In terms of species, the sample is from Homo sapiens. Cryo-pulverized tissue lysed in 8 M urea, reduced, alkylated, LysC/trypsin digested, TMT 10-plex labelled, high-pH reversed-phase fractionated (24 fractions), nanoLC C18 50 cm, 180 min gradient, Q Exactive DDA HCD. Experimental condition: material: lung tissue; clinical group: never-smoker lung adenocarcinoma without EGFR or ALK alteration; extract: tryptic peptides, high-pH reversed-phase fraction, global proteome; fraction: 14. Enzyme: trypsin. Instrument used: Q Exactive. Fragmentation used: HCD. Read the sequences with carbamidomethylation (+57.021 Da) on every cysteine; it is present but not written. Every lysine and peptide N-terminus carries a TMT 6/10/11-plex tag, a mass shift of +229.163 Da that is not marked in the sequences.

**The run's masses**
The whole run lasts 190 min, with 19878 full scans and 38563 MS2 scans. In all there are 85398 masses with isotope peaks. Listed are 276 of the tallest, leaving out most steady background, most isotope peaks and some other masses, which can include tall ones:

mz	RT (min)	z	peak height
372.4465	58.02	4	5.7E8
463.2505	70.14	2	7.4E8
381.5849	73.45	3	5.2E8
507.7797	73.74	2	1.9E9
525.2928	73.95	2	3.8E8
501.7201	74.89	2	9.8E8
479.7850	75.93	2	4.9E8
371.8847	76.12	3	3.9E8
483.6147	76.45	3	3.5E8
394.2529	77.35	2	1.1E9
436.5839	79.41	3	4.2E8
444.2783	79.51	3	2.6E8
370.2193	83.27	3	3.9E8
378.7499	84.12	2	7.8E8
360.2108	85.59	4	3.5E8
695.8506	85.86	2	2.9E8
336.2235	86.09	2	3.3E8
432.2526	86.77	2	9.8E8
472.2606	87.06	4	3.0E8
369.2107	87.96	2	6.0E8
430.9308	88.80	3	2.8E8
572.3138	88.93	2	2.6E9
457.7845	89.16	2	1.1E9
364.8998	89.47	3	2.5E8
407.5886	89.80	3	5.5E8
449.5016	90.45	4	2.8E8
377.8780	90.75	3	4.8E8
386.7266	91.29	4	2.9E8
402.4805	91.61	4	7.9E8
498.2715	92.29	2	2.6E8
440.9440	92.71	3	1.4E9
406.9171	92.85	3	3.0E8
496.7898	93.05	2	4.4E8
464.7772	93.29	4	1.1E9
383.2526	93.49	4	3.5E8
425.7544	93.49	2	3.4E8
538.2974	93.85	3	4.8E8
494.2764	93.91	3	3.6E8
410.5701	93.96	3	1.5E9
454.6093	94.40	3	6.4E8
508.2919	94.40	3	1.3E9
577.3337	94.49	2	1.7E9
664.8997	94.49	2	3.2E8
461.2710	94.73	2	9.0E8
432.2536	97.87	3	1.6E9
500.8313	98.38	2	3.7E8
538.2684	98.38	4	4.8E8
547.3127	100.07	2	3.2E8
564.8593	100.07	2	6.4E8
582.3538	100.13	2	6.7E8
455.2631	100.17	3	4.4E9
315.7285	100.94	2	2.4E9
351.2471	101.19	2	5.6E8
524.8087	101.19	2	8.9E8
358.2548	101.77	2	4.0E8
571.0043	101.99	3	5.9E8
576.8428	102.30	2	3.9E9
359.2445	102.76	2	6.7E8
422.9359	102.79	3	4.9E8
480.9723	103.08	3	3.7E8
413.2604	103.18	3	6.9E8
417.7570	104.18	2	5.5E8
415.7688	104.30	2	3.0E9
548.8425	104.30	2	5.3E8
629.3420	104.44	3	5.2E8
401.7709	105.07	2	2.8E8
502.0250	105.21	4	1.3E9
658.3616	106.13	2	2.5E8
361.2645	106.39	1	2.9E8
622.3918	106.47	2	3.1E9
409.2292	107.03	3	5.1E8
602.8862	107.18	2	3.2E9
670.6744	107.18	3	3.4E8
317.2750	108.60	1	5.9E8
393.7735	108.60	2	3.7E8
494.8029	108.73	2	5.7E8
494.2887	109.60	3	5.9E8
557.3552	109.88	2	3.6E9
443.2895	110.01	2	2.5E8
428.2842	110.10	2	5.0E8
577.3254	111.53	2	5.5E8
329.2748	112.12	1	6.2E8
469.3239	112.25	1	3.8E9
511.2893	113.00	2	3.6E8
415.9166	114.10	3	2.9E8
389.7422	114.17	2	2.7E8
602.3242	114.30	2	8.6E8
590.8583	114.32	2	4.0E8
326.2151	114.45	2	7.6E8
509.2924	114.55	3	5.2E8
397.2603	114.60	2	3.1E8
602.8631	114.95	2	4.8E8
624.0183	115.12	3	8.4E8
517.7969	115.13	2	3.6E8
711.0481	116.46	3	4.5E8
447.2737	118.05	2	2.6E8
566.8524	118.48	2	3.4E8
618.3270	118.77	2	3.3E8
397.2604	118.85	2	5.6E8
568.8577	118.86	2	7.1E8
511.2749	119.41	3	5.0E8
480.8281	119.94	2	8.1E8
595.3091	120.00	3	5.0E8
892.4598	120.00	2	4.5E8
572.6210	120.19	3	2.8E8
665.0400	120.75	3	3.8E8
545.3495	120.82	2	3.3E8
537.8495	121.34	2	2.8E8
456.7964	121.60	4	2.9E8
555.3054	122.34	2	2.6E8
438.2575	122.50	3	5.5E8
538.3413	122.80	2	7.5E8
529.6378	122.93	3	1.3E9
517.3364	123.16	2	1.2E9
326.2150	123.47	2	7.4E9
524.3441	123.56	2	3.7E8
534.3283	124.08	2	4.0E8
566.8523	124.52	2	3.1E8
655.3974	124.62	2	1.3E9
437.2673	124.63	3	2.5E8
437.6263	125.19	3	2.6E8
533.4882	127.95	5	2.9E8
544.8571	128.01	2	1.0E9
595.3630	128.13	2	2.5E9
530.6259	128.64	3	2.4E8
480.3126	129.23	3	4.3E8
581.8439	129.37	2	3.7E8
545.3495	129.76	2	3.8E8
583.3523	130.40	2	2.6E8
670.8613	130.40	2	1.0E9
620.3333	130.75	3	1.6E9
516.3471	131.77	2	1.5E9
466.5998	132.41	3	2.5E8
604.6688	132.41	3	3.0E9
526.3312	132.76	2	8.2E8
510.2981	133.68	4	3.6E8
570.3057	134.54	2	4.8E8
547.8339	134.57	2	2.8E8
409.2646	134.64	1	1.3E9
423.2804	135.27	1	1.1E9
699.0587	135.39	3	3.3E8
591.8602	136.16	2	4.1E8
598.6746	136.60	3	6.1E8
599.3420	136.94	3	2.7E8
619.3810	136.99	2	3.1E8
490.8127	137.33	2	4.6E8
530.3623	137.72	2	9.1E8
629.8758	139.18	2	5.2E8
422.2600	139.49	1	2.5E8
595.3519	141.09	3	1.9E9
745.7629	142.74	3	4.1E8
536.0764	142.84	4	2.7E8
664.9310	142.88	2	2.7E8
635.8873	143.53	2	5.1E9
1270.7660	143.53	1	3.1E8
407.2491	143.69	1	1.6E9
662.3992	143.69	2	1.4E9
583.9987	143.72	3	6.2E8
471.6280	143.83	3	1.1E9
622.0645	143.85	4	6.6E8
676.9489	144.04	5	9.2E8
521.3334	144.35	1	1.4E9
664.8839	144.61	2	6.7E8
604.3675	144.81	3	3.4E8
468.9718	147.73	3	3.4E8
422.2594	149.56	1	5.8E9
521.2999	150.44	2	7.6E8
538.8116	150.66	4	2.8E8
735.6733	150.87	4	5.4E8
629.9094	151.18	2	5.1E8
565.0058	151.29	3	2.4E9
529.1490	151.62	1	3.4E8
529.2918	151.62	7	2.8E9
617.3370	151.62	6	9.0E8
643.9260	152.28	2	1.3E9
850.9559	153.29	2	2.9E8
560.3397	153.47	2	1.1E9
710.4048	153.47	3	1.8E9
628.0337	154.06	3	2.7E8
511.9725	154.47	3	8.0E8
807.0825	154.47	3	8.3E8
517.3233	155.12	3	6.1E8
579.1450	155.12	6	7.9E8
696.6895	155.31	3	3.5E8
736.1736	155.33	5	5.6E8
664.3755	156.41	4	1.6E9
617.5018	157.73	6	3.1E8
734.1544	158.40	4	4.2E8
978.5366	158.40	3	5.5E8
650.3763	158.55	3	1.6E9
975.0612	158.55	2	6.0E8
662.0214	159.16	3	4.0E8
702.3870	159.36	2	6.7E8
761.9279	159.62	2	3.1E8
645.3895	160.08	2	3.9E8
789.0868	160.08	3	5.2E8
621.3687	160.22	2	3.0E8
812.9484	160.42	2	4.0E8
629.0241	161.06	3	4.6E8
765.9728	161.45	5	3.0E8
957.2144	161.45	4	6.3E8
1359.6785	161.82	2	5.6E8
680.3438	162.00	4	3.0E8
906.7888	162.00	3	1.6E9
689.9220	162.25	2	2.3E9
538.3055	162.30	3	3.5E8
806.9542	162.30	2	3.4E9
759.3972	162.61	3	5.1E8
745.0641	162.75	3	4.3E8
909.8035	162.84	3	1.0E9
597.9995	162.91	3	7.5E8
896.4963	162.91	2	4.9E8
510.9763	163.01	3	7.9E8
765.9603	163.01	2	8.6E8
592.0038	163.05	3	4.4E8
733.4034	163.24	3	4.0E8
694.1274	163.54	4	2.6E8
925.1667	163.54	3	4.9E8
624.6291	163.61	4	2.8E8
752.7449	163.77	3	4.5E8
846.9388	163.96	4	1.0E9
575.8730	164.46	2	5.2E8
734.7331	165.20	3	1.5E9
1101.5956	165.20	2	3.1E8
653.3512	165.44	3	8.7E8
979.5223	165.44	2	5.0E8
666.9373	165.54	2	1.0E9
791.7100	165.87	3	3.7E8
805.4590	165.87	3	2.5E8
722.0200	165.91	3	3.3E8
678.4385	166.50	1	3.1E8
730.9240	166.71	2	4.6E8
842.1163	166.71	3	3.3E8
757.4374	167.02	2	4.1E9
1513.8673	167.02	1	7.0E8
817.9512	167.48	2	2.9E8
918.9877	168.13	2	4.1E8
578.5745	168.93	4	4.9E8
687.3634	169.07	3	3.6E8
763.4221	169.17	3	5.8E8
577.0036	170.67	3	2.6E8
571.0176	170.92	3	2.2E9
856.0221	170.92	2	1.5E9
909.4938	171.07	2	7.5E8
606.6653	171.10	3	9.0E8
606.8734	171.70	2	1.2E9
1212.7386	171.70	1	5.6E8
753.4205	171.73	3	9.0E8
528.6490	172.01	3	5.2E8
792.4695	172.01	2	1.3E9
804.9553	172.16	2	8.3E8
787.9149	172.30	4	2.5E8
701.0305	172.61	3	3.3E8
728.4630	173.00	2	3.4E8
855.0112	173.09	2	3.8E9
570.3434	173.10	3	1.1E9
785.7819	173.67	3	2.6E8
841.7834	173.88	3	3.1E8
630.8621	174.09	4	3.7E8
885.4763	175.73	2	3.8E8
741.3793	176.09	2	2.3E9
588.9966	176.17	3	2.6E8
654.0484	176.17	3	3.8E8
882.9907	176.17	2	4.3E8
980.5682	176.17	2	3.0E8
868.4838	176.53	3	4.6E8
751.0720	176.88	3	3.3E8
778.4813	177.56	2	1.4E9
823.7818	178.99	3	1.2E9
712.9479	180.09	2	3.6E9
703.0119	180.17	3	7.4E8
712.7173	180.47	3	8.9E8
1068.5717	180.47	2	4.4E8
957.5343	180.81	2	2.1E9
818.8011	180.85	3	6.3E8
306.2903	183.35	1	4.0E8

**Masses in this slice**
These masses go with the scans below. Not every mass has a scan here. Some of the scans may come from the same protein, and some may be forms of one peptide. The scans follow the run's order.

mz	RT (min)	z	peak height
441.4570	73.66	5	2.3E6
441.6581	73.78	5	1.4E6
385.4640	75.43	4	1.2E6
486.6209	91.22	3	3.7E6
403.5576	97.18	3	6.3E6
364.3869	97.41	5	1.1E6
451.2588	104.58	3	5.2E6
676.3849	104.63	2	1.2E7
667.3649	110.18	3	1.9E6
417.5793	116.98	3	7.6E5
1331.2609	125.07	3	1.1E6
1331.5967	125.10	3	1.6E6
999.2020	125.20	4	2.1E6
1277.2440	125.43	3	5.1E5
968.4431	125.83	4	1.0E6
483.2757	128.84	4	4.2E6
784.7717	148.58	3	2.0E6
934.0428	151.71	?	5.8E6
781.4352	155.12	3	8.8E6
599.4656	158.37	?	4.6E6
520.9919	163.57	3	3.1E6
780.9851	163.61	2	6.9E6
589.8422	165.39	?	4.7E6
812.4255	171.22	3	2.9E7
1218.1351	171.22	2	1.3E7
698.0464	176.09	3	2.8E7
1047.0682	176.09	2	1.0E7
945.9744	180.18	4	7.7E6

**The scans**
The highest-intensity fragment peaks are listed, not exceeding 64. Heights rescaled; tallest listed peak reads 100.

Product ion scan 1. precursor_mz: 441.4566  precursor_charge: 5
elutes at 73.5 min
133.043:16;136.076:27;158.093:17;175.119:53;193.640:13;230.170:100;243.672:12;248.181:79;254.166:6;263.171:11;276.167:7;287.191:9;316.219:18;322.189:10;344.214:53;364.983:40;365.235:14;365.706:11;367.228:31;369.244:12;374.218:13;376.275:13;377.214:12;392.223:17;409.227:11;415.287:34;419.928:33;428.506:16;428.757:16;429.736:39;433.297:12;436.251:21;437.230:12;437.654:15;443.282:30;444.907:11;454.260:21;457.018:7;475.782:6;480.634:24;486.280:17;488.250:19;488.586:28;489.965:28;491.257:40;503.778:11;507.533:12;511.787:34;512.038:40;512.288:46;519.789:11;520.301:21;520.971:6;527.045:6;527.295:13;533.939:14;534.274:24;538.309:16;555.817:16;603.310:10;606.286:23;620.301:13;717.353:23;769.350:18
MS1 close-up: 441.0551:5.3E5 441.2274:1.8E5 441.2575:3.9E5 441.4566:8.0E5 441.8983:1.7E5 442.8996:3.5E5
Peak assignments: 175.119 -> y1 +R, 276.167 -> y2 +T, 377.214 -> y3 +T, 491.257 -> y4 +N, 620.301 -> y5 +E, 717.353 -> y6 +P, 520.301 -> y11(3+), 193.640 -> b1(2+) +R, 322.189 -> b3(2+) +QE, 365.706 -> b4(2+) +S, 429.736 -> b5(2+) +Q, 486.280 -> b6(2+) +L, 158.093 -> y1-NH3, 555.817 -> b7-NH3(2+), 437.654 -> prec-NH3(5+), 230.170 -> whole tag
Candidates, best first:
  RQESQLRKPENTTR isolated at M+2: 99%
Protein: CKLF-like MARVEL transmembrane domain-containing protein 6 (CMTM6, Q9NX76)

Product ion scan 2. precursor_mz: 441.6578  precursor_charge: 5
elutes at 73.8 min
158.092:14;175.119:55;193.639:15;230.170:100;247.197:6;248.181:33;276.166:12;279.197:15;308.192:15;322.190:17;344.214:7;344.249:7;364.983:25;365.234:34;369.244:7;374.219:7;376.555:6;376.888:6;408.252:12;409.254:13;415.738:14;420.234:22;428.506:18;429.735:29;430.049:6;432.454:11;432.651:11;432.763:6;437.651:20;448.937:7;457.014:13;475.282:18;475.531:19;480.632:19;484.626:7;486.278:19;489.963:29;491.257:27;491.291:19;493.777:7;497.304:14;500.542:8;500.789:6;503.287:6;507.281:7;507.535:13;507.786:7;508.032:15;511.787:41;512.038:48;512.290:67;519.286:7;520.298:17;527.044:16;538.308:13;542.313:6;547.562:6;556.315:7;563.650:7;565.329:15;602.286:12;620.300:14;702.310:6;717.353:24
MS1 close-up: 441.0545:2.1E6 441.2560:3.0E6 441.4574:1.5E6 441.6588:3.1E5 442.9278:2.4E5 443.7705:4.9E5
Peak assignments: 175.119 -> y1 +R, 276.166 -> y2 +T, 491.257 -> y4 +NT, 620.300 -> y5 +E, 717.353 -> y6 +P, 491.291 -> y10(3+), 520.298 -> y11(3+) +S, 193.639 -> b1(2+) +R, 322.190 -> b3(2+) +QE, 429.735 -> b5(2+) +SQ, 486.278 -> b6(2+) +L, 376.555 -> b7(3+) +R, 158.092 -> y1-NH3, 602.286 -> y5-H2O, 497.304 -> b2-NH3, 437.651 -> prec-NH3(5+), 230.170 -> whole tag, 376.888 -> b7(3+) iso1
Candidates, best first:
  RQESQLRKPENTTR isolated at M+3: 99%
Protein: CKLF-like MARVEL transmembrane domain-containing protein 6 (CMTM6, Q9NX76)

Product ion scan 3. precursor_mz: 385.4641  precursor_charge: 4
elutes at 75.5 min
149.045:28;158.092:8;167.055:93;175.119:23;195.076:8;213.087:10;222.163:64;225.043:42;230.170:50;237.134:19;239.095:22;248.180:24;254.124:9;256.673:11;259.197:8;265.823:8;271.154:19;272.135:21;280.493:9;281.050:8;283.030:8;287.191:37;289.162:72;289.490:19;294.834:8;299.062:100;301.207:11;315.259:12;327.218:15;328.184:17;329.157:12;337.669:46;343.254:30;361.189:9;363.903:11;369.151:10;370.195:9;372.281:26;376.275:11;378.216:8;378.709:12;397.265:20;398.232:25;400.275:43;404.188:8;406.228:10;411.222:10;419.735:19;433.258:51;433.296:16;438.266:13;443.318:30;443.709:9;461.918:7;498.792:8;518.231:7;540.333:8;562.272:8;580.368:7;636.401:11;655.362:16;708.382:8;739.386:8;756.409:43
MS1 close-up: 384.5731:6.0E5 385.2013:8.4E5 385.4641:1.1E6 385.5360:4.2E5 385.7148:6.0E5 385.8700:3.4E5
Peak assignments: 175.119 -> y1 +R, 289.162 -> y2 +N, 404.188 -> y3 +D, 337.669 -> y5(2+) +NR, 443.709 -> y7(2+) +PD, 287.191 -> b1 +G, 400.275 -> b2 +L, 327.218 -> b4(2+) +PR, 433.258 -> b6(2+) +PD, 158.092 -> y1-NH3, 272.135 -> y2-NH3, 329.157 -> y5-NH3(2+), 636.401 -> b4-NH3, 259.197 -> a1, 372.281 -> a2, 230.170 -> whole tag
Candidates, best first:
  GLPRPDNRDNR: 95%
Protein: YLP motif-containing protein 1 (YLPM1, P49750)

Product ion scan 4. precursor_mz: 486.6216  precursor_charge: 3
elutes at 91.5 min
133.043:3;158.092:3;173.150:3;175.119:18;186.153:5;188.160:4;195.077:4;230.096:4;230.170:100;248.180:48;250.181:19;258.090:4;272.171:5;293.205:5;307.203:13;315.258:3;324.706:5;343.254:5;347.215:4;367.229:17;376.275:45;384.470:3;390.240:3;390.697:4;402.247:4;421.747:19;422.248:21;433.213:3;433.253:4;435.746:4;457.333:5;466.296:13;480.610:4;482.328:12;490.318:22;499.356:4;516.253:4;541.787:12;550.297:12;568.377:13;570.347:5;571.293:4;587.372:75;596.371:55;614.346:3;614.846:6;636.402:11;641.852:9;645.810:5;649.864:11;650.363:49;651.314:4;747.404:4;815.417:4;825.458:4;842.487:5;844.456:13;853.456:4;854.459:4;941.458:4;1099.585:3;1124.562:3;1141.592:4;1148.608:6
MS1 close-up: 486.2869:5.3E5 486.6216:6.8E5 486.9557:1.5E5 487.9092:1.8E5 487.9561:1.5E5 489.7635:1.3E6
Peak assignments: 376.275 -> y1 +K, 490.318 -> y2 +N, 587.372 -> y3 +P, 747.404 -> y4 +C, 844.456 -> y5 +P, 343.254 -> b1 +L, 499.356 -> b2 +R, 250.181 -> b2(2+), 307.203 -> b3(2+) +N, 435.746 -> b5(2+) +PC, 570.347 -> y3-NH3, 482.328 -> b2-NH3, 596.371 -> b3-NH3, 347.215 -> b4-NH3(2+), 853.456 -> b5-NH3, 315.258 -> a1, 480.610 -> prec-NH3(3+), 133.043 -> Imm-C(cam), 230.170 -> whole tag, 854.459 -> b5-NH3 iso1
Candidates, best first:
  LRNPCPNK isolated at M+1: 99%
Protein: Integrin beta-2 (ITGB2, P05107)

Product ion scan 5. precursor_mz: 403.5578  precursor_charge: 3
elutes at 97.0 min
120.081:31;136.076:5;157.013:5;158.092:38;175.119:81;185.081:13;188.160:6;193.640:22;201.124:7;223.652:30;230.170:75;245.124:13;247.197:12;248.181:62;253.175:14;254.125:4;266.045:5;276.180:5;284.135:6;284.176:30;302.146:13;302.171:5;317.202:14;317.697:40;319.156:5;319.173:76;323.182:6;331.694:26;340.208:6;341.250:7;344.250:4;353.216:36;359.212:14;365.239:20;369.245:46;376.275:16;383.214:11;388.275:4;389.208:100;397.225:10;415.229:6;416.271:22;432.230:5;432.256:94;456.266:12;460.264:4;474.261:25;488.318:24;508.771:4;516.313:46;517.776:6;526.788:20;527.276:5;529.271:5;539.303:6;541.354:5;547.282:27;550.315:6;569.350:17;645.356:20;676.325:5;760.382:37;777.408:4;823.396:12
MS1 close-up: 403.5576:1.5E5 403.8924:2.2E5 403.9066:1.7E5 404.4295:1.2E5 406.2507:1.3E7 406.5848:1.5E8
Peak assignments: 175.119 -> y1 +R, 319.173 -> y3 +GS, 432.256 -> y4 +L, 547.282 -> y5 +D, 676.325 -> y6 +E, 823.396 -> y7 +F, 193.640 -> b1(2+) +R, 331.694 -> b3(2+) +FE, 777.408 -> b4 +D, 389.208 -> b4(2+), 474.261 -> b6(2+) +LG, 517.776 -> b7(2+) +S, 158.092 -> y1-NH3, 245.124 -> y2-NH3, 302.146 -> y3-NH3, 415.229 -> y4-NH3, 529.271 -> y5-H2O, 516.313 -> b2-NH3, 645.356 -> b3-NH3, 323.182 -> b3-NH3(2+), 760.382 -> b4-NH3, 508.771 -> b7-H2O(2+), 120.081 -> Imm-F, 230.170 -> whole tag
Candidates, best first:
  RFEDLGSR: 99%
Protein: YLP motif-containing protein 1 (YLPM1, P49750)

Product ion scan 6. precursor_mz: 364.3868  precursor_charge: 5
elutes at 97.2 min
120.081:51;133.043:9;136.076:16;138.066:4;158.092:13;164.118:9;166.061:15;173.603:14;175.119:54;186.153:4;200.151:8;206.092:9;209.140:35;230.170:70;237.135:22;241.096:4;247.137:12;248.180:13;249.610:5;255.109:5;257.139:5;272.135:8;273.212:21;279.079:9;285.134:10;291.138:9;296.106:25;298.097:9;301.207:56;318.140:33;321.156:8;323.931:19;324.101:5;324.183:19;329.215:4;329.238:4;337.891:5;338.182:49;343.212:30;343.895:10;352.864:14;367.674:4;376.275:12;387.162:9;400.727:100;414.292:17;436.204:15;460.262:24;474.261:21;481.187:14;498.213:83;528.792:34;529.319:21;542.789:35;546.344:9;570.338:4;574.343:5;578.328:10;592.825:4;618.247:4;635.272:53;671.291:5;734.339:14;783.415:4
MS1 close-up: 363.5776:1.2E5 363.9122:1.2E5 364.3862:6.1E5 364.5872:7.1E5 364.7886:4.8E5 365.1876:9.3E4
Peak assignments: 175.119 -> y1 +R, 338.182 -> y2 +Y, 498.213 -> y3 +C, 249.610 -> y3(2+), 635.272 -> y4 +H, 318.140 -> y4(2+), 734.339 -> y5 +V, 367.674 -> y5(2+), 436.204 -> y6(2+) +H, 291.138 -> y6(3+), 301.207 -> b1 +A, 414.292 -> b2 +L, 529.319 -> b3 +D, 343.212 -> b4(2+) +R, 400.727 -> b5(2+) +D, 474.261 -> b6(2+) +F, 542.789 -> b7(2+) +H, 158.092 -> y1-NH3, 321.156 -> y2-NH3, 481.187 -> y3-NH3, 241.096 -> y3-NH3(2+), 618.247 -> y4-NH3, 783.415 -> b5-NH3, 273.212 -> a1, 209.140 -> int. HV-CO, 237.135 -> int. HV, 257.139 -> int. FH-CO, 272.135 -> int. DR, 285.134 -> int. FH, 296.106 -> int. CY-CO, 298.097 -> int. HC, 324.101 -> int. CY, 387.162 -> int. DRD, 120.081 -> Imm-F, 133.043 -> Imm-C(cam), 136.076 -> Imm-Y, 230.170 -> whole tag
Candidates, best first:
  ALDRDFHVHCYR: 99%
Protein: Lipoma-preferred partner (LPP, Q93052)

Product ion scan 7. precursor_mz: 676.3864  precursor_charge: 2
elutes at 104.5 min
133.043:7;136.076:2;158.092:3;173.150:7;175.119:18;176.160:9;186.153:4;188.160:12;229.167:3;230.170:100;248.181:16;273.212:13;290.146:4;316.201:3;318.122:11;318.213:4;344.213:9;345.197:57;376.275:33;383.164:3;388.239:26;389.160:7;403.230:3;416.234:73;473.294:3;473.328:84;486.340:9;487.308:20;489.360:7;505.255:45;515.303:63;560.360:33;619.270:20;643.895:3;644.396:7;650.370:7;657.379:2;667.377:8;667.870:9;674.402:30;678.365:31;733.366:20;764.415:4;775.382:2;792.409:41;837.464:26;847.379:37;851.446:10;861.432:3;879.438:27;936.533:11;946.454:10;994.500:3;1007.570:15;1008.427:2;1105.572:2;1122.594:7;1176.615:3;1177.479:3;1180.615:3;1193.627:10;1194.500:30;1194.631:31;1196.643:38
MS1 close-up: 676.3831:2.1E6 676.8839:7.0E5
Peak assignments: 376.275 -> y1 +K, 473.328 -> y2 +P, 560.360 -> y3 +S, 674.402 -> y4 +N, 837.464 -> y5 +Y, 936.533 -> y6 +V, 1007.570 -> y7 +A, 345.197 -> b1 +D, 416.234 -> b2 +A, 515.303 -> b3 +V, 678.365 -> b4 +Y, 792.409 -> b5 +N, 879.438 -> b6 +S, 657.379 -> y4-NH3, 775.382 -> b5-NH3, 861.432 -> b6-H2O, 388.239 -> a2, 487.308 -> a3, 650.370 -> a4, 764.415 -> a5, 851.446 -> a6, 667.377 -> prec-H2O(2+), 667.870 -> prec-NH3(2+), 136.076 -> Imm-Y, 230.170 -> whole tag
Candidates, best first:
  DAVYNSPK: 99%
Protein: Olfactomedin-like protein 1 (OLFML1, Q6UWY5)

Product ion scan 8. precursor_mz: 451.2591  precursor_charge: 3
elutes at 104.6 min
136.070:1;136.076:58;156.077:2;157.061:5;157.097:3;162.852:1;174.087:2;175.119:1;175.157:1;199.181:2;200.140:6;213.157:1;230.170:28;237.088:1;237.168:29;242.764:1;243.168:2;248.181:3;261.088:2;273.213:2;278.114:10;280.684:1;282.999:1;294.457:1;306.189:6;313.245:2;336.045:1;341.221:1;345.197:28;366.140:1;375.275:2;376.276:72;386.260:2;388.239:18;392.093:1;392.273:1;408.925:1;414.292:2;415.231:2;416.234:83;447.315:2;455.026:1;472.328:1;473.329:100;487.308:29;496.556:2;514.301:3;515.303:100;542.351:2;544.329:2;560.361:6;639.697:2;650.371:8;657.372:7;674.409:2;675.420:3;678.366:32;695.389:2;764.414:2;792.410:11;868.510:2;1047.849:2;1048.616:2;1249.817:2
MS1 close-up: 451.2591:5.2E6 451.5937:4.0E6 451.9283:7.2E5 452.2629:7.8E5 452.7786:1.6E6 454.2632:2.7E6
Same neutral mass as scan 7, at another charge and at about the same time. Shared peaks include scan 7's b2, b3, b4, b5, y1, y2, y3 and y4.
Peak assignments: 376.276 -> y1 +K, 473.329 -> y2 +P, 237.168 -> y2(2+), 560.361 -> y3 +S, 280.684 -> y3(2+), 674.409 -> y4 +N, 345.197 -> b1 +D, 416.234 -> b2 +A, 515.303 -> b3 +V, 678.366 -> b4 +Y, 792.410 -> b5 +N, 542.351 -> y3-H2O, 657.372 -> y4-NH3, 388.239 -> a2, 487.308 -> a3, 650.371 -> a4, 764.414 -> a5, 278.114 -> int. YN, 136.076 -> Imm-Y, 230.170 -> whole tag
Candidates, best first:
  DAVYNSPK: 99%
Protein: Olfactomedin-like protein 1 (OLFML1, Q6UWY5)

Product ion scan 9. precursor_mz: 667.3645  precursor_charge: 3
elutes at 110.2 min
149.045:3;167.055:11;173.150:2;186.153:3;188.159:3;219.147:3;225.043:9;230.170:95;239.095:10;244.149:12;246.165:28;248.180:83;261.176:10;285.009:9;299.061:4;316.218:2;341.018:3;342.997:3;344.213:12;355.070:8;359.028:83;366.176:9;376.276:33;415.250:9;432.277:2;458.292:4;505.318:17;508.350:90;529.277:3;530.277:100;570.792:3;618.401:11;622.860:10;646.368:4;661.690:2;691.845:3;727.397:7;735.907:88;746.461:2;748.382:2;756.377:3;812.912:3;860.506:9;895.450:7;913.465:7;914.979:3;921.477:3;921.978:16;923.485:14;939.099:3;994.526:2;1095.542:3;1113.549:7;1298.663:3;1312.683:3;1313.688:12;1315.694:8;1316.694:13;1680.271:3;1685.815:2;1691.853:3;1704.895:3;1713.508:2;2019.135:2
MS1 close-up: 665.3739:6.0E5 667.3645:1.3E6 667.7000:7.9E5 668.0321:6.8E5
Peak assignments: 376.276 -> y1 +K, 505.318 -> y2 +E, 618.401 -> y3 +I, 746.461 -> y4 +Q, 860.506 -> y5 +N, 622.860 -> y8(2+) +RVE, 735.907 -> y10(2+) +PE, 344.213 -> b1 +N, 415.250 -> b2 +A, 530.277 -> b3 +D, 756.377 -> b5 +PE, 570.792 -> b8(2+) +RVE, 691.845 -> b10(2+) +NQ, 748.382 -> b11(2+) +I, 812.912 -> b12(2+) +E, 727.397 -> y10-NH3(2+), 895.450 -> b6-NH3, 316.218 -> a1, 661.690 -> prec-NH3(3+), 230.170 -> whole tag
Candidates, best first:
  NADPERVENQIEK: 99%
Protein: Translation factor GUF1, mitochondrial (GUF1, Q8N442)

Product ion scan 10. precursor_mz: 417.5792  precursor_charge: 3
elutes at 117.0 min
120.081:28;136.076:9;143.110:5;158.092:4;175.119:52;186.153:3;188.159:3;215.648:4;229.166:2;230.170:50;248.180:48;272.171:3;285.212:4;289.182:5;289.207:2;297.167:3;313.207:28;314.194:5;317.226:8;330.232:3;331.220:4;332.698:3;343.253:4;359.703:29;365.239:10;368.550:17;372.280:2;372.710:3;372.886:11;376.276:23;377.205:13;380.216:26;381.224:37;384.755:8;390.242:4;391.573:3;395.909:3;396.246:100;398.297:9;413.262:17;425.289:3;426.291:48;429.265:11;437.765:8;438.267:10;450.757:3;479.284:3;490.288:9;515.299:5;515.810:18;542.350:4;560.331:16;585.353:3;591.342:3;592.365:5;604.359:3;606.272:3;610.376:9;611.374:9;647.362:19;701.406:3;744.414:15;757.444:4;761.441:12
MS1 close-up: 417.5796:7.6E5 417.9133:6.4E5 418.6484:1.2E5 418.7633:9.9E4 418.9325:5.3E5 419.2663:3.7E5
Peak assignments: 175.119 -> y1 +R, 331.220 -> y2 +R, 215.648 -> y3(2+) +V, 289.182 -> y4(2+) +F, 332.698 -> y5(2+) +S, 761.441 -> y6 +P, 381.224 -> y6(2+), 437.765 -> y7(2+) +L, 377.205 -> b1 +M[Oxidation], 490.288 -> b2 +L, 158.092 -> y1-NH3, 313.207 -> y2-H2O, 314.194 -> y2-NH3, 413.262 -> y3-NH3, 560.331 -> y4-NH3, 647.362 -> y5-NH3, 744.414 -> y6-NH3, 372.710 -> y6-NH3(2+), 426.291 -> b2-CH4SO, 610.376 -> b4-CH4SO, 757.444 -> b5-CH4SO, 396.246 -> prec-CH4SO(3+), 120.081 -> Imm-F, 230.170 -> whole tag
Candidates, best first:
  M[Oxidation]LPSFVRR: 99%
Protein: Hexokinase-1 (HK1, P19367)

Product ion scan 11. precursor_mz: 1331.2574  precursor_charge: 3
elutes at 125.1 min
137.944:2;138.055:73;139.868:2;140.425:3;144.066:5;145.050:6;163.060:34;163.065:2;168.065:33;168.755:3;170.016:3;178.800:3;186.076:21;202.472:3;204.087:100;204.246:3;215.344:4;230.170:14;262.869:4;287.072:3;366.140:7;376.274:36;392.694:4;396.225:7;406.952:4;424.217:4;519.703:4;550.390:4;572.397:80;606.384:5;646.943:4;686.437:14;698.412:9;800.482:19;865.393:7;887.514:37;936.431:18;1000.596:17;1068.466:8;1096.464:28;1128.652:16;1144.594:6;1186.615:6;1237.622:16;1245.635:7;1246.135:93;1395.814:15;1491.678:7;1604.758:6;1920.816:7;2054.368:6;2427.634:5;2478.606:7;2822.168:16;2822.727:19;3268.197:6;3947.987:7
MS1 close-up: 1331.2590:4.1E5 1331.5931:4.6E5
Peak assignments: 376.274 -> y1 +K, 572.397 -> y3 +PV, 686.437 -> y4 +N, 800.482 -> y5 +N, 887.514 -> y6 +S, 1000.596 -> y7 +L, 1128.652 -> y8 +Q, 1395.814 -> y11 +PGL, 698.412 -> y11(2+), 138.055 -> ox HexNAc fragment, 144.066 -> ox HexNAc fragment, 168.065 -> ox HexNAc-2H2O, 186.076 -> ox HexNAc-H2O, 204.087 -> ox HexNAc, 366.140 -> ox HexHexNAc, 1144.594 -> Y0(2+), 1246.135 -> Y1(2+), 396.225 -> int. PGLQ, 230.170 -> whole tag
Candidates, best first:
  N[Glycan:HexNAc2Hex8]CSAACPGLQLSNNPVK isolated at M+1: 90%
Protein: Integrin beta-2 (ITGB2, P05107)

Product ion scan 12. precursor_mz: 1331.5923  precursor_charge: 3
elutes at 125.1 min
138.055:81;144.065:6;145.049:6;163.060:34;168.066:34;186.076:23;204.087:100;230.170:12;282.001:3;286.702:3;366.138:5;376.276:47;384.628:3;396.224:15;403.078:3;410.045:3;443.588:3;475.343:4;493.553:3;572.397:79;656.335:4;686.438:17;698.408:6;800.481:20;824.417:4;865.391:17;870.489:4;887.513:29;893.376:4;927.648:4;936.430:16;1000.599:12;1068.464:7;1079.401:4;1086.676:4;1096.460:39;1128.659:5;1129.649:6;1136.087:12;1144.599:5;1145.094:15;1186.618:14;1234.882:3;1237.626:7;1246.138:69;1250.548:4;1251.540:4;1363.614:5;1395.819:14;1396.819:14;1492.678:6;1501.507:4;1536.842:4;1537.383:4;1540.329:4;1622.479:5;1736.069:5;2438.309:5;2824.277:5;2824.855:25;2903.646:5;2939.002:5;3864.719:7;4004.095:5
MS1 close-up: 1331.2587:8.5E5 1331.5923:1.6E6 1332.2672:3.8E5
Peak assignments: 376.276 -> y1 +K, 475.343 -> y2 +V, 572.397 -> y3 +P, 286.702 -> y3(2+), 686.438 -> y4 +N, 800.481 -> y5 +N, 887.513 -> y6 +S, 1000.599 -> y7 +L, 1128.659 -> y8 +Q, 1395.819 -> y11 +PGL, 698.408 -> y11(2+), 893.376 -> b6, 870.489 -> y6-NH3, 865.391 -> a6, 138.055 -> ox HexNAc fragment, 144.065 -> ox HexNAc fragment, 168.066 -> ox HexNAc-2H2O, 186.076 -> ox HexNAc-H2O, 204.087 -> ox HexNAc, 366.138 -> ox HexHexNAc, 1144.599 -> Y0(2+), 1246.138 -> Y1(2+), 396.224 -> int. PGLQ, 230.170 -> whole tag, 1145.094 -> Y0(2+) iso1, 1396.819 -> y11 iso1
Candidates, best first:
  N[Glycan:HexNAc2Hex8]CSAACPGLQLSNNPVK isolated at M+2: 90%
Protein: Integrin beta-2 (ITGB2, P05107)

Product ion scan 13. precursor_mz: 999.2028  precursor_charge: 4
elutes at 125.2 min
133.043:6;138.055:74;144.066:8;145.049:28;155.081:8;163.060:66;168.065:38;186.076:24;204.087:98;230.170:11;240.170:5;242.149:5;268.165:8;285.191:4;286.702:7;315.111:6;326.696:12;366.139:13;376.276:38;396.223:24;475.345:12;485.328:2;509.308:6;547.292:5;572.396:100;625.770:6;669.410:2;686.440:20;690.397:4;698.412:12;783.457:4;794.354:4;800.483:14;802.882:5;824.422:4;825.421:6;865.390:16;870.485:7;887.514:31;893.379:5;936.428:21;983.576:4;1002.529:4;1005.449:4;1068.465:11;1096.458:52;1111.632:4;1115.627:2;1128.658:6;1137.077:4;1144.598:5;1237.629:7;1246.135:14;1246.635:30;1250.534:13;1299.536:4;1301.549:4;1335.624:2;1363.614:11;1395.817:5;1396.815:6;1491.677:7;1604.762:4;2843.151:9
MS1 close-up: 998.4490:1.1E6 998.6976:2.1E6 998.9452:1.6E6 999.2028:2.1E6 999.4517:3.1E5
Peak assignments: 376.276 -> y1 +K, 475.345 -> y2 +V, 572.396 -> y3 +P, 286.702 -> y3(2+), 686.440 -> y4 +N, 800.483 -> y5 +N, 887.514 -> y6 +S, 1128.658 -> y8 +QL, 1395.817 -> y11 +PGL, 698.412 -> y11(2+), 893.379 -> b6, 669.410 -> y4-NH3, 783.457 -> y5-NH3, 870.485 -> y6-NH3, 983.576 -> y7-NH3, 1111.632 -> y8-NH3, 865.390 -> a6, 138.055 -> ox HexNAc fragment, 144.066 -> ox HexNAc fragment, 168.065 -> ox HexNAc-2H2O, 186.076 -> ox HexNAc-H2O, 204.087 -> ox HexNAc, 366.139 -> ox HexHexNAc, 1144.598 -> Y0(2+), 1246.135 -> Y1(2+), 155.081 -> int. PG, 242.149 -> int. LQ, 268.165 -> int. PGL, 315.111 -> int. CPG, 396.223 -> int. PGLQ, 509.308 -> int. PGLQL, 133.043 -> Imm-C(cam), 230.170 -> whole tag, 1246.635 -> Y1(2+) iso1, 1396.815 -> y11 iso1
Candidates, best first:
  NCSAACPGLQLSNNPVK carrying about 1705 Da of N-glycan of unsettled composition, taking the precursor as the M+1 isotope peak: 90%
Protein: Integrin beta-2 (ITGB2, P05107)

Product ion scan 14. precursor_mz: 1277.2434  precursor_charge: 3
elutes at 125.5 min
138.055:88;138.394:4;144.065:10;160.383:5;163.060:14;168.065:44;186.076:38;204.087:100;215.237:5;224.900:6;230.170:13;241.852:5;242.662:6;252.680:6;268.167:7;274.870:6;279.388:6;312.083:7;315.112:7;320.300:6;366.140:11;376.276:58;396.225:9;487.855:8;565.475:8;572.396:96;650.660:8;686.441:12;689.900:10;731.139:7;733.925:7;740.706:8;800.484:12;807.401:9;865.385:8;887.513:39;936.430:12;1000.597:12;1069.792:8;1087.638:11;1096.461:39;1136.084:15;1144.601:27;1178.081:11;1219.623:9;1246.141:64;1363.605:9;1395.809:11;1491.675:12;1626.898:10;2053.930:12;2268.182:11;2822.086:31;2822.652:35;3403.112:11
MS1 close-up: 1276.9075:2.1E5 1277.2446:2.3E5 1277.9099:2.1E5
Peak assignments: 376.276 -> y1 +K, 572.396 -> y3 +PV, 686.441 -> y4 +N, 800.484 -> y5 +N, 887.513 -> y6 +S, 1000.597 -> y7 +L, 1395.809 -> y11, 1626.898 -> y13 +AC, 689.900 -> y11-NH3(2+), 138.055 -> ox HexNAc fragment, 144.065 -> ox HexNAc fragment, 168.065 -> ox HexNAc-2H2O, 186.076 -> ox HexNAc-H2O, 204.087 -> ox HexNAc, 366.140 -> ox HexHexNAc, 1144.601 -> Y0(2+), 1246.141 -> Y1(2+), 268.167 -> int. PGL, 315.112 -> int. CPG, 396.225 -> int. PGLQ, 230.170 -> whole tag
Candidates, best first:
  N[Glycan:HexNAc2Hex7]CSAACPGLQLSNNPVK isolated at M+1: 90%
Protein: Integrin beta-2 (ITGB2, P05107)

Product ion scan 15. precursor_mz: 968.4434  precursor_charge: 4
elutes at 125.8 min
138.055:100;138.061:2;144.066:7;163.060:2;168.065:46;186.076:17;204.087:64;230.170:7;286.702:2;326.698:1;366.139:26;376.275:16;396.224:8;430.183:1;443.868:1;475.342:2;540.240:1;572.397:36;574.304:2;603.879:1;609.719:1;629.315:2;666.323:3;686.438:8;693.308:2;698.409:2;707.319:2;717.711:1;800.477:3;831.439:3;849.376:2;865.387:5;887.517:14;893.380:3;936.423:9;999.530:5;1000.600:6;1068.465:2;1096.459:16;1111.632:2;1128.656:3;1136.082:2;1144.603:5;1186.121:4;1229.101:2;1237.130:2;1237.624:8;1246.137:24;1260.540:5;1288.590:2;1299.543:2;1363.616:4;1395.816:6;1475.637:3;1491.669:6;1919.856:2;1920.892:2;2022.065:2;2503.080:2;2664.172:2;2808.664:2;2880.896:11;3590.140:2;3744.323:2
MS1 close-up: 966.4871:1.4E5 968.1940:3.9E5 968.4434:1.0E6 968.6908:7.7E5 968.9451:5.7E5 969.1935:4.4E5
Peak assignments: 376.275 -> y1 +K, 475.342 -> y2 +V, 572.397 -> y3 +P, 286.702 -> y3(2+), 686.438 -> y4 +N, 800.477 -> y5 +N, 887.517 -> y6 +S, 1000.600 -> y7 +L, 1128.656 -> y8 +Q, 1395.816 -> y11 +PGL, 698.409 -> y11(2+), 893.380 -> b6, 1288.590 -> b10, 1111.632 -> y8-NH3, 865.387 -> a6, 138.055 -> ox HexNAc fragment, 144.066 -> ox HexNAc fragment, 168.065 -> ox HexNAc-2H2O, 186.076 -> ox HexNAc-H2O, 204.087 -> ox HexNAc, 366.139 -> ox HexHexNAc, 1144.603 -> Y0(2+), 1246.137 -> Y1(2+), 396.224 -> int. PGLQ, 230.170 -> whole tag
Candidates, best first:
  N[Glycan:HexNAc3Hex6]CSAACPGLQLSNNPVK isolated at M+1: 90%
Protein: Integrin beta-2 (ITGB2, P05107)

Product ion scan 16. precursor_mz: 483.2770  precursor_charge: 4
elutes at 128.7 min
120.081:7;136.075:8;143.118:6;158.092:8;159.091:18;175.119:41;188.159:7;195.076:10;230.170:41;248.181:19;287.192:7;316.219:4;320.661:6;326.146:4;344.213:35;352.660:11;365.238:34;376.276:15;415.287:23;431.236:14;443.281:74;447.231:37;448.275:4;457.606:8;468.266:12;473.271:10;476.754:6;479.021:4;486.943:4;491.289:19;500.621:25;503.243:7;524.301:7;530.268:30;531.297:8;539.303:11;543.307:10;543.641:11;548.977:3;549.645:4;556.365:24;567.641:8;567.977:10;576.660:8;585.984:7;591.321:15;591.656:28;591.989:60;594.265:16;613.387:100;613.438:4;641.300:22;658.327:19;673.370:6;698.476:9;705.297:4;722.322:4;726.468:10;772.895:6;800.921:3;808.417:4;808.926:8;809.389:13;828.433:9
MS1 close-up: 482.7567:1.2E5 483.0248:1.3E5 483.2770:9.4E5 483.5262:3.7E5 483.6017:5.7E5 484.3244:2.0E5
Peak assignments: none
Candidates, best first: no confident match

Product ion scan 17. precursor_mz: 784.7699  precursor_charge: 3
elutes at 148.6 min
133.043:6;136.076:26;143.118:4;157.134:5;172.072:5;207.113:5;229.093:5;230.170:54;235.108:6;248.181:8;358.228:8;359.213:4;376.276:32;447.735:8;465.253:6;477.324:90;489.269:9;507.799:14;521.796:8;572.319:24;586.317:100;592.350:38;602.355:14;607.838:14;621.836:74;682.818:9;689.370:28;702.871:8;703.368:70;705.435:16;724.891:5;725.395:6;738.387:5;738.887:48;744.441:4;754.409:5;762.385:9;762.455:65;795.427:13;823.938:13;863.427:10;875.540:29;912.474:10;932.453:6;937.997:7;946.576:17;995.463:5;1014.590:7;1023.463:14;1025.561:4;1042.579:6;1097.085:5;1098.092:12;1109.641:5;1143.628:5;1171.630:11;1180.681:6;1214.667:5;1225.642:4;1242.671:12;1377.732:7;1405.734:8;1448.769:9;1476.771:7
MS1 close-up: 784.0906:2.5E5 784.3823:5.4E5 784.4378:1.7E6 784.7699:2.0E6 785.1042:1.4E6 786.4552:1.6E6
Peak assignments: 376.276 -> y1 +K, 477.324 -> y2 +T, 592.350 -> y3 +D, 705.435 -> y4 +L, 762.455 -> y5 +G, 875.540 -> y6 +L, 946.576 -> y7 +A, 1109.641 -> y8 +Y, 1180.681 -> y9 +A, 358.228 -> b2 +AG, 465.253 -> b7(2+), 1042.579 -> b8 +L, 521.796 -> b8(2+), 1171.630 -> b9 +E, 586.317 -> b9(2+), 1242.671 -> b10 +A, 621.836 -> b10(2+), 1405.734 -> b11 +Y, 703.368 -> b11(2+), 1476.771 -> b12 +A, 738.887 -> b12(2+), 795.427 -> b13(2+) +L, 823.938 -> b14(2+) +G, 937.997 -> b16(2+) +LD, 744.441 -> y5-H2O, 754.409 -> b5-NH3, 912.474 -> b7-NH3, 1025.561 -> b8-NH3, 1225.642 -> b10-NH3, 1014.590 -> a8, 1143.628 -> a9, 1214.667 -> a10, 1377.732 -> a11, 1448.769 -> a12, 207.113 -> int. AY-CO, 235.108 -> int. AY, 136.076 -> Imm-Y, 230.170 -> whole tag
Candidates, best first:
  AGREQTGLEAYALGLDTK isolated at M+1: 99%
Protein: Lanosterol synthase (LSS, P48449)

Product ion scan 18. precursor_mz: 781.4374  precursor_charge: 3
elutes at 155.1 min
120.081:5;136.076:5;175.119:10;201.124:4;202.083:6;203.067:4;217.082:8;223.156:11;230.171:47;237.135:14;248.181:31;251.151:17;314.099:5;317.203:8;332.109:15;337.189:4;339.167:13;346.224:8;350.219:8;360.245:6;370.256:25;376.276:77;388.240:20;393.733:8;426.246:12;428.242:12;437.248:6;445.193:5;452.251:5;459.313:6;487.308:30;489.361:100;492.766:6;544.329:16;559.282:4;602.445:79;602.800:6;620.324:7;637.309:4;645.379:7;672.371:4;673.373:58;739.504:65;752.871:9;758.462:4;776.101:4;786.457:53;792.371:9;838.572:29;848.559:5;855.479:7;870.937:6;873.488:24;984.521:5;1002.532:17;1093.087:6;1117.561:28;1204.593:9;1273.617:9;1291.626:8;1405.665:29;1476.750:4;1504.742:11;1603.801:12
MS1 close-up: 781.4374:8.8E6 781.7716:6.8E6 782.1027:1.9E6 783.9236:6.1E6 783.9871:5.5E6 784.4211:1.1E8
Peak assignments: 376.276 -> y1 +K, 489.361 -> y2 +I, 602.445 -> y3 +L, 739.504 -> y4 +H, 370.256 -> y4(2+), 838.572 -> y5 +V, 317.203 -> b1 +S, 388.240 -> b2 +A, 487.308 -> b3 +V, 544.329 -> b4 +G, 673.373 -> b5 +E, 786.457 -> b6 +L, 873.488 -> b7 +S, 1002.532 -> b8 +E, 1117.561 -> b9 +D, 1204.593 -> b10 +S, 1291.626 -> b11 +S, 1405.665 -> b12 +N, 1504.742 -> b13 +V, 1603.801 -> b14 +V, 870.937 -> b15(2+) +H, 855.479 -> b7-H2O, 984.521 -> b8-H2O, 1273.617 -> b11-H2O, 360.245 -> a2, 459.313 -> a3, 645.379 -> a5, 758.462 -> a6, 1476.750 -> a13, 201.124 -> int. LS, 202.083 -> int. SN, 203.067 -> int. DS, 217.082 -> int. SE, 223.156 -> int. HL-CO, 237.135 -> int. VH, 251.151 -> int. HL, 314.099 -> int. SED-H2O, 332.109 -> int. SED, 350.219 -> int. VHL, 445.193 -> int. LSED, 230.171 -> whole tag
Candidates, best first:
  SAVGELSEDSSNVVHLIK: 99%
Protein: Integrin beta-2 (ITGB2, P05107)

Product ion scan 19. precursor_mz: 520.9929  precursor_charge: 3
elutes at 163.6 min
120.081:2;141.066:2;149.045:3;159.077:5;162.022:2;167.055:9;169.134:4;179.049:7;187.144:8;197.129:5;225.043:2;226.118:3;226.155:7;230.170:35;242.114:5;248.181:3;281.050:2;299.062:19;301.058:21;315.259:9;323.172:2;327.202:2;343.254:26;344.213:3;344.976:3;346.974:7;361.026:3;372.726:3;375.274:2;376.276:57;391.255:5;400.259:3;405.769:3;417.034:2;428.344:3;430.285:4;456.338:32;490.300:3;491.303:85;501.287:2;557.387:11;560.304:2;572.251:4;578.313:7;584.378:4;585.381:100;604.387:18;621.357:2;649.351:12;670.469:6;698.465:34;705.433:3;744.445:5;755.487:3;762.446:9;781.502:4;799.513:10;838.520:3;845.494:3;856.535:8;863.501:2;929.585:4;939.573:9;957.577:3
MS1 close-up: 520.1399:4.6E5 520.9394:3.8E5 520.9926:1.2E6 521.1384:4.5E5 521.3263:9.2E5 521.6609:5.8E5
Peak assignments: 376.276 -> y1 +K, 491.303 -> y2 +D, 604.387 -> y3 +I, 705.433 -> y4 +T, 863.501 -> y6 +TG, 343.254 -> b1 +L, 456.338 -> b2 +L, 585.381 -> b3 +E, 698.465 -> b4 +L, 799.513 -> b5 +T, 856.535 -> b6 +G, 957.577 -> b7 +T, 344.213 -> y4-H2O(2+), 744.445 -> y5-H2O, 372.726 -> y5-H2O(2+), 845.494 -> y6-H2O, 781.502 -> b5-H2O, 838.520 -> b6-H2O, 939.573 -> b7-H2O, 315.259 -> a1, 428.344 -> a2, 557.387 -> a3, 670.469 -> a4, 929.585 -> a7, 141.066 -> int. TG-H2O, 159.077 -> int. TG, 230.170 -> whole tag
Candidates, best first:
  LLELTGTIDK: 99%
Protein: Translation factor GUF1, mitochondrial (GUF1, Q8N442)

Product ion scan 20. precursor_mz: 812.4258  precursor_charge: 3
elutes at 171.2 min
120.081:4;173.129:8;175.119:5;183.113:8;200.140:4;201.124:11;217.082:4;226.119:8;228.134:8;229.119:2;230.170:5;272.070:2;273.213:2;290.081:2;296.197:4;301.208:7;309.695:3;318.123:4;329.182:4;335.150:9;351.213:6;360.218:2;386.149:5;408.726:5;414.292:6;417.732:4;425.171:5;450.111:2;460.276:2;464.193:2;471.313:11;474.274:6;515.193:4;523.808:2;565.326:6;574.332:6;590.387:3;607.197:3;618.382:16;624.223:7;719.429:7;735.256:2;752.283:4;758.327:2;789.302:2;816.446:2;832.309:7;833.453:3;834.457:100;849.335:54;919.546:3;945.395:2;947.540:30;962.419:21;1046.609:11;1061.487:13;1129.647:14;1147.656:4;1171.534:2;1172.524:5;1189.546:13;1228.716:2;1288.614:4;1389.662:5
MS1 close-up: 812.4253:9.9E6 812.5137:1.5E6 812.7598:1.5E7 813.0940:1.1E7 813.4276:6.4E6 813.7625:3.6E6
Peak assignments: 175.119 -> y1 +R, 335.150 -> y2 +C, 464.193 -> y3 +E, 624.223 -> y4 +C, 752.283 -> y5 +Q, 849.335 -> y6 +P, 425.171 -> y6(2+), 962.419 -> y7 +L, 1061.487 -> y8 +V, 1189.546 -> y9 +Q, 1288.614 -> y10 +V, 1389.662 -> y11 +T, 301.208 -> b1 +A, 414.292 -> b2 +L, 471.313 -> b3 +G, 618.382 -> b4 +F, 719.429 -> b5 +T, 834.457 -> b6 +D, 947.540 -> b7 +I, 1046.609 -> b8 +V, 1147.656 -> b9 +T, 318.123 -> y2-NH3, 607.197 -> y4-NH3, 735.256 -> y5-NH3, 832.309 -> y6-NH3, 945.395 -> y7-NH3, 1171.534 -> y9-H2O, 1172.524 -> y9-NH3, 816.446 -> b6-H2O, 1129.647 -> b9-H2O, 1228.716 -> b10-H2O, 273.213 -> a1, 590.387 -> a4, 919.546 -> a7, 173.129 -> int. VT-CO, 183.113 -> int. VT-H2O, 200.140 -> int. VQ-CO, 201.124 -> int. VT, 217.082 -> int. TD, 226.119 -> int. PQ, 228.134 -> int. VQ, 229.119 -> int. DI, 272.070 -> int. CE-H2O, 290.081 -> int. CE, 329.182 -> int. TVQ, 386.149 -> int. PQC, 450.111 -> int. CEC, 515.193 -> int. PQCE, 120.081 -> Imm-F, 230.170 -> whole tag
Candidates, best first:
  ALGFTDIVTVQVLPQCECR: 99%
Protein: Integrin beta-2 (ITGB2, P05107)

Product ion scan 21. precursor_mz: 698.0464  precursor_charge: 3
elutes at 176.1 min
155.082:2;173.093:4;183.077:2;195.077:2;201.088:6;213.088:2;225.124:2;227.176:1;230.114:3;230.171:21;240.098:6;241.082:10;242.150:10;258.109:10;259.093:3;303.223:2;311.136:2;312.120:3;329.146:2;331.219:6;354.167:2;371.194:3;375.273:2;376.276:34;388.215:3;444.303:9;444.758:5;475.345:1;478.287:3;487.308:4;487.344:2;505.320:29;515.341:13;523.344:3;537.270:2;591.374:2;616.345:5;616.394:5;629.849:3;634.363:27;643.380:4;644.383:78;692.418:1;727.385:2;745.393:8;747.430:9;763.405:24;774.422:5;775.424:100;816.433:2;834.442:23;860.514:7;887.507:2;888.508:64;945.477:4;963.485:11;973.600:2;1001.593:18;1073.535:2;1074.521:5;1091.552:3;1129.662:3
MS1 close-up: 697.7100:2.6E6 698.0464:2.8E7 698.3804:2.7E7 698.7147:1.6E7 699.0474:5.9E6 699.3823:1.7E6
Peak assignments: 376.276 -> y1 +K, 505.320 -> y2 +E, 634.363 -> y3 +E, 763.405 -> y4 +E, 834.442 -> y5 +A, 963.485 -> y6 +E, 1091.552 -> y7 +Q, 331.219 -> b1 +T, 444.303 -> b2 +L, 515.341 -> b3 +A, 644.383 -> b4 +E, 775.424 -> b5 +M, 888.508 -> b6 +L, 1001.593 -> b7 +L, 487.308 -> y2-H2O, 745.393 -> y4-H2O, 816.433 -> y5-H2O, 945.477 -> y6-H2O, 1073.535 -> y7-H2O, 1074.521 -> y7-NH3, 537.270 -> y7-H2O(2+), 303.223 -> a1, 487.344 -> a3, 747.430 -> a5, 860.514 -> a6, 973.600 -> a7, 173.093 -> int. AE-CO, 183.077 -> int. AE-H2O, 201.088 -> int. AE, 227.176 -> int. LL, 230.114 -> int. QE-CO, 240.098 -> int. QE-H2O, 241.082 -> int. EE-H2O, 242.150 -> int. LQ, 258.109 -> int. QE, 259.093 -> int. EE, 311.136 -> int. QEA-H2O, 329.146 -> int. QEA, 371.194 -> int. LQE, 230.171 -> whole tag
Candidates, best first:
  TLAEMLLQEAEEEK: 99%
Protein: Olfactomedin-like protein 1 (OLFML1, Q6UWY5)

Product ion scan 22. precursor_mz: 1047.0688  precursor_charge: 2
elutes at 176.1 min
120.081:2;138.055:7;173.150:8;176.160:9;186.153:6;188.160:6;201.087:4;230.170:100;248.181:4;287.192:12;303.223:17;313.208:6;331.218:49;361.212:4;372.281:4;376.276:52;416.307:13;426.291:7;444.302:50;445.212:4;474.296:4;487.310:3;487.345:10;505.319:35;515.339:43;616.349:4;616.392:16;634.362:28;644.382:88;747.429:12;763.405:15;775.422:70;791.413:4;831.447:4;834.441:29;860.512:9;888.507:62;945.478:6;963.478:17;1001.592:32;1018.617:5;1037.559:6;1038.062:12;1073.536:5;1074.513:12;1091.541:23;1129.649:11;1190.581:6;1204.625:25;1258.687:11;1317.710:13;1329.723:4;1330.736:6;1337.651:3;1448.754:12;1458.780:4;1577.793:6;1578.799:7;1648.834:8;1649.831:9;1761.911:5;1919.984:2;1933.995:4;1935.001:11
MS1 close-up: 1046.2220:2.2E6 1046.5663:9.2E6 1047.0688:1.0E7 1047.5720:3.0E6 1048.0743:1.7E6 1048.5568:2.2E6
Peak assignments: 376.276 -> y1 +K, 505.319 -> y2 +E, 634.362 -> y3 +E, 763.405 -> y4 +E, 834.441 -> y5 +A, 963.478 -> y6 +E, 1091.541 -> y7 +Q, 1204.625 -> y8 +L, 1317.710 -> y9 +L, 1448.754 -> y10 +M, 1577.793 -> y11 +E, 1648.834 -> y12 +A, 1761.911 -> y13 +L, 331.218 -> b1 +T, 444.302 -> b2 +L, 515.339 -> b3 +A, 644.382 -> b4 +E, 775.422 -> b5 +M, 888.507 -> b6 +L, 1001.592 -> b7 +L, 1129.649 -> b8 +Q, 1258.687 -> b9 +E, 1329.723 -> b10 +A, 1458.780 -> b11 +E, 487.310 -> y2-H2O, 616.349 -> y3-H2O, 945.478 -> y6-H2O, 1073.536 -> y7-H2O, 1074.513 -> y7-NH3, 426.291 -> b2-H2O, 303.223 -> a1, 416.307 -> a2, 487.345 -> a3, 616.392 -> a4, 747.429 -> a5, 860.512 -> a6, 1037.559 -> prec-H2O(2+), 1038.062 -> prec-NH3(2+), 201.087 -> int. AE, 445.212 -> int. LAEM, 230.170 -> whole tag, 1330.736 -> b10 iso1, 1578.799 -> y11 iso1, 1649.831 -> y12 iso1
Candidates, best first:
  TLAEMLLQEAEEEK isolated at M+1: 99%
Protein: Olfactomedin-like protein 1 (OLFML1, Q6UWY5)

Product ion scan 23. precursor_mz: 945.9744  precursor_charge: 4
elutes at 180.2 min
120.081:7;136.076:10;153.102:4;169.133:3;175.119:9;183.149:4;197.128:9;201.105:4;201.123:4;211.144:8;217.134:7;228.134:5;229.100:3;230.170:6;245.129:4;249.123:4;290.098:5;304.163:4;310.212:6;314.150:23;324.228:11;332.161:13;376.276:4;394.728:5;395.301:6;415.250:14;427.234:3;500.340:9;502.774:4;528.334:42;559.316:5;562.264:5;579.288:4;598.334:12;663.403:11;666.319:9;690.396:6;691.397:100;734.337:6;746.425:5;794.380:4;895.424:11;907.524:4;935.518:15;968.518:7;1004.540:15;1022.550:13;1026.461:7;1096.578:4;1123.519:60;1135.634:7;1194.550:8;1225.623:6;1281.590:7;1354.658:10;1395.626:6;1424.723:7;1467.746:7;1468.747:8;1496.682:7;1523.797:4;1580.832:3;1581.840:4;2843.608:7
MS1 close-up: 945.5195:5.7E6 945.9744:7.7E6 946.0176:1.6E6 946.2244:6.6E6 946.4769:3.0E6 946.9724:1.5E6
Peak assignments: 175.119 -> y1 +R, 304.163 -> y2 +E, 579.288 -> y4 +FQ, 666.319 -> y5 +S, 794.380 -> y6 +Q, 895.424 -> y7 +T, 1026.461 -> y8 +M, 1123.519 -> y9 +P, 562.264 -> y9(2+), 1194.550 -> y10 +A, 1281.590 -> y11 +S, 1395.626 -> y12 +N, 1496.682 -> y13 +T, 415.250 -> b2 +GQ, 528.334 -> b3 +L, 691.397 -> b4 +Y, 935.518 -> b6 +PF, 1022.550 -> b7 +S, 1135.634 -> b8 +L, 1424.723 -> b11 +SSD, 1523.797 -> b12 +V, 1004.540 -> b7-H2O, 500.340 -> a3, 663.403 -> a4, 907.524 -> a6, 201.105 -> int. PM-CO, 201.123 -> int. SL, 217.134 -> int. PF-CO, 228.134 -> int. VQ, 229.100 -> int. PM, 245.129 -> int. PF, 249.123 -> int. TF, 290.098 -> int. SSD, 314.150 -> int. PFS-H2O, 332.161 -> int. PFS, 120.081 -> Imm-F, 136.076 -> Imm-Y, 230.170 -> whole tag
Candidates, best first:
  GQLYPFSLSSDVQVATFTLTNSAPMTQSFQER isolated at M+1: 98%
Protein: Endonuclease domain-containing 1 protein (ENDOD1, O94919)

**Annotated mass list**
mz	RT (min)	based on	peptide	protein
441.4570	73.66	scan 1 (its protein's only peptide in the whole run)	RQESQLRKPENTTR isolated at M+2	CMTM6 (rests on one peptide)
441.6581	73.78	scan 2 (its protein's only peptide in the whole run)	RQESQLRKPENTTR isolated at M+3	CMTM6 (rests on one peptide)
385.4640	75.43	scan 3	GLPRPDNRDNR	YLPM1
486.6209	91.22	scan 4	LRNPCPNK isolated at M+1	ITGB2
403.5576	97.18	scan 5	RFEDLGSR	YLPM1
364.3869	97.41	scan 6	ALDRDFHVHCYR	LPP
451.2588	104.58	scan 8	DAVYNSPK	OLFML1
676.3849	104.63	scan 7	DAVYNSPK	OLFML1
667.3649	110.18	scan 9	NADPERVENQIEK	GUF1
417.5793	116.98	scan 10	M[Oxidation]LPSFVRR	HK1
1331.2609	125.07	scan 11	N[Glycan:HexNAc2Hex8]CSAACPGLQLSNNPVK isolated at M+1	ITGB2
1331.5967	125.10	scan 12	N[Glycan:HexNAc2Hex8]CSAACPGLQLSNNPVK isolated at M+2	ITGB2
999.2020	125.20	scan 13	NCSAACPGLQLSNNPVK with an N-glycan of about 1705 Da, composition not settled, taking the precursor as the M+1 isotope peak	ITGB2
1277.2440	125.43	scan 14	N[Glycan:HexNAc2Hex7]CSAACPGLQLSNNPVK isolated at M+1	ITGB2
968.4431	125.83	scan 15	N[Glycan:HexNAc3Hex6]CSAACPGLQLSNNPVK isolated at M+1	ITGB2
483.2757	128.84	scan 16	unlabelled	-
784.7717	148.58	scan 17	AGREQTGLEAYALGLDTK isolated at M+1	LSS
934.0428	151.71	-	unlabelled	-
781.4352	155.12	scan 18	SAVGELSEDSSNVVHLIK	ITGB2
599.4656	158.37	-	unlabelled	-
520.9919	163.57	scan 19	LLELTGTIDK	GUF1
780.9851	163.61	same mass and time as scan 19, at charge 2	LLELTGTIDK	GUF1
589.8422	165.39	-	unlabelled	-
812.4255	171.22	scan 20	ALGFTDIVTVQVLPQCECR	ITGB2
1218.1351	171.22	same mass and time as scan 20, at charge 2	ALGFTDIVTVQVLPQCECR	ITGB2
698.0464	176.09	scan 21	TLAEMLLQEAEEEK	OLFML1
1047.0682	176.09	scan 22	TLAEMLLQEAEEEK isolated at M+1	OLFML1
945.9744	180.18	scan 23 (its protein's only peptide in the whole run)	GQLYPFSLSSDVQVATFTLTNSAPMTQSFQER isolated at M+1	ENDOD1 (rests on one peptide)

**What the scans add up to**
- Scans 3 and 5: 2 peptides of YLP motif-containing protein 1 (YLPM1, P49750). These scans cover residues 767-774 and 999-1009 of its 2146 residues.
- Scans 4, 11, 12, 13, 14, 15, 18 and 20: 4 peptides of Integrin beta-2 (ITGB2, P05107). These scans cover residues 187-194, 340-357, 430-448 and 642-658 of its 769 residues.
- Scans 7, 8, 21 and 22: 2 peptides of Olfactomedin-like protein 1 (OLFML1, Q6UWY5). These scans cover residues 118-131 and 167-174 of its 402 residues.
- Scans 9 and 19: 2 peptides of Translation factor GUF1, mitochondrial (GUF1, Q8N442). These scans cover residues 88-97 and 200-212 of its 669 residues.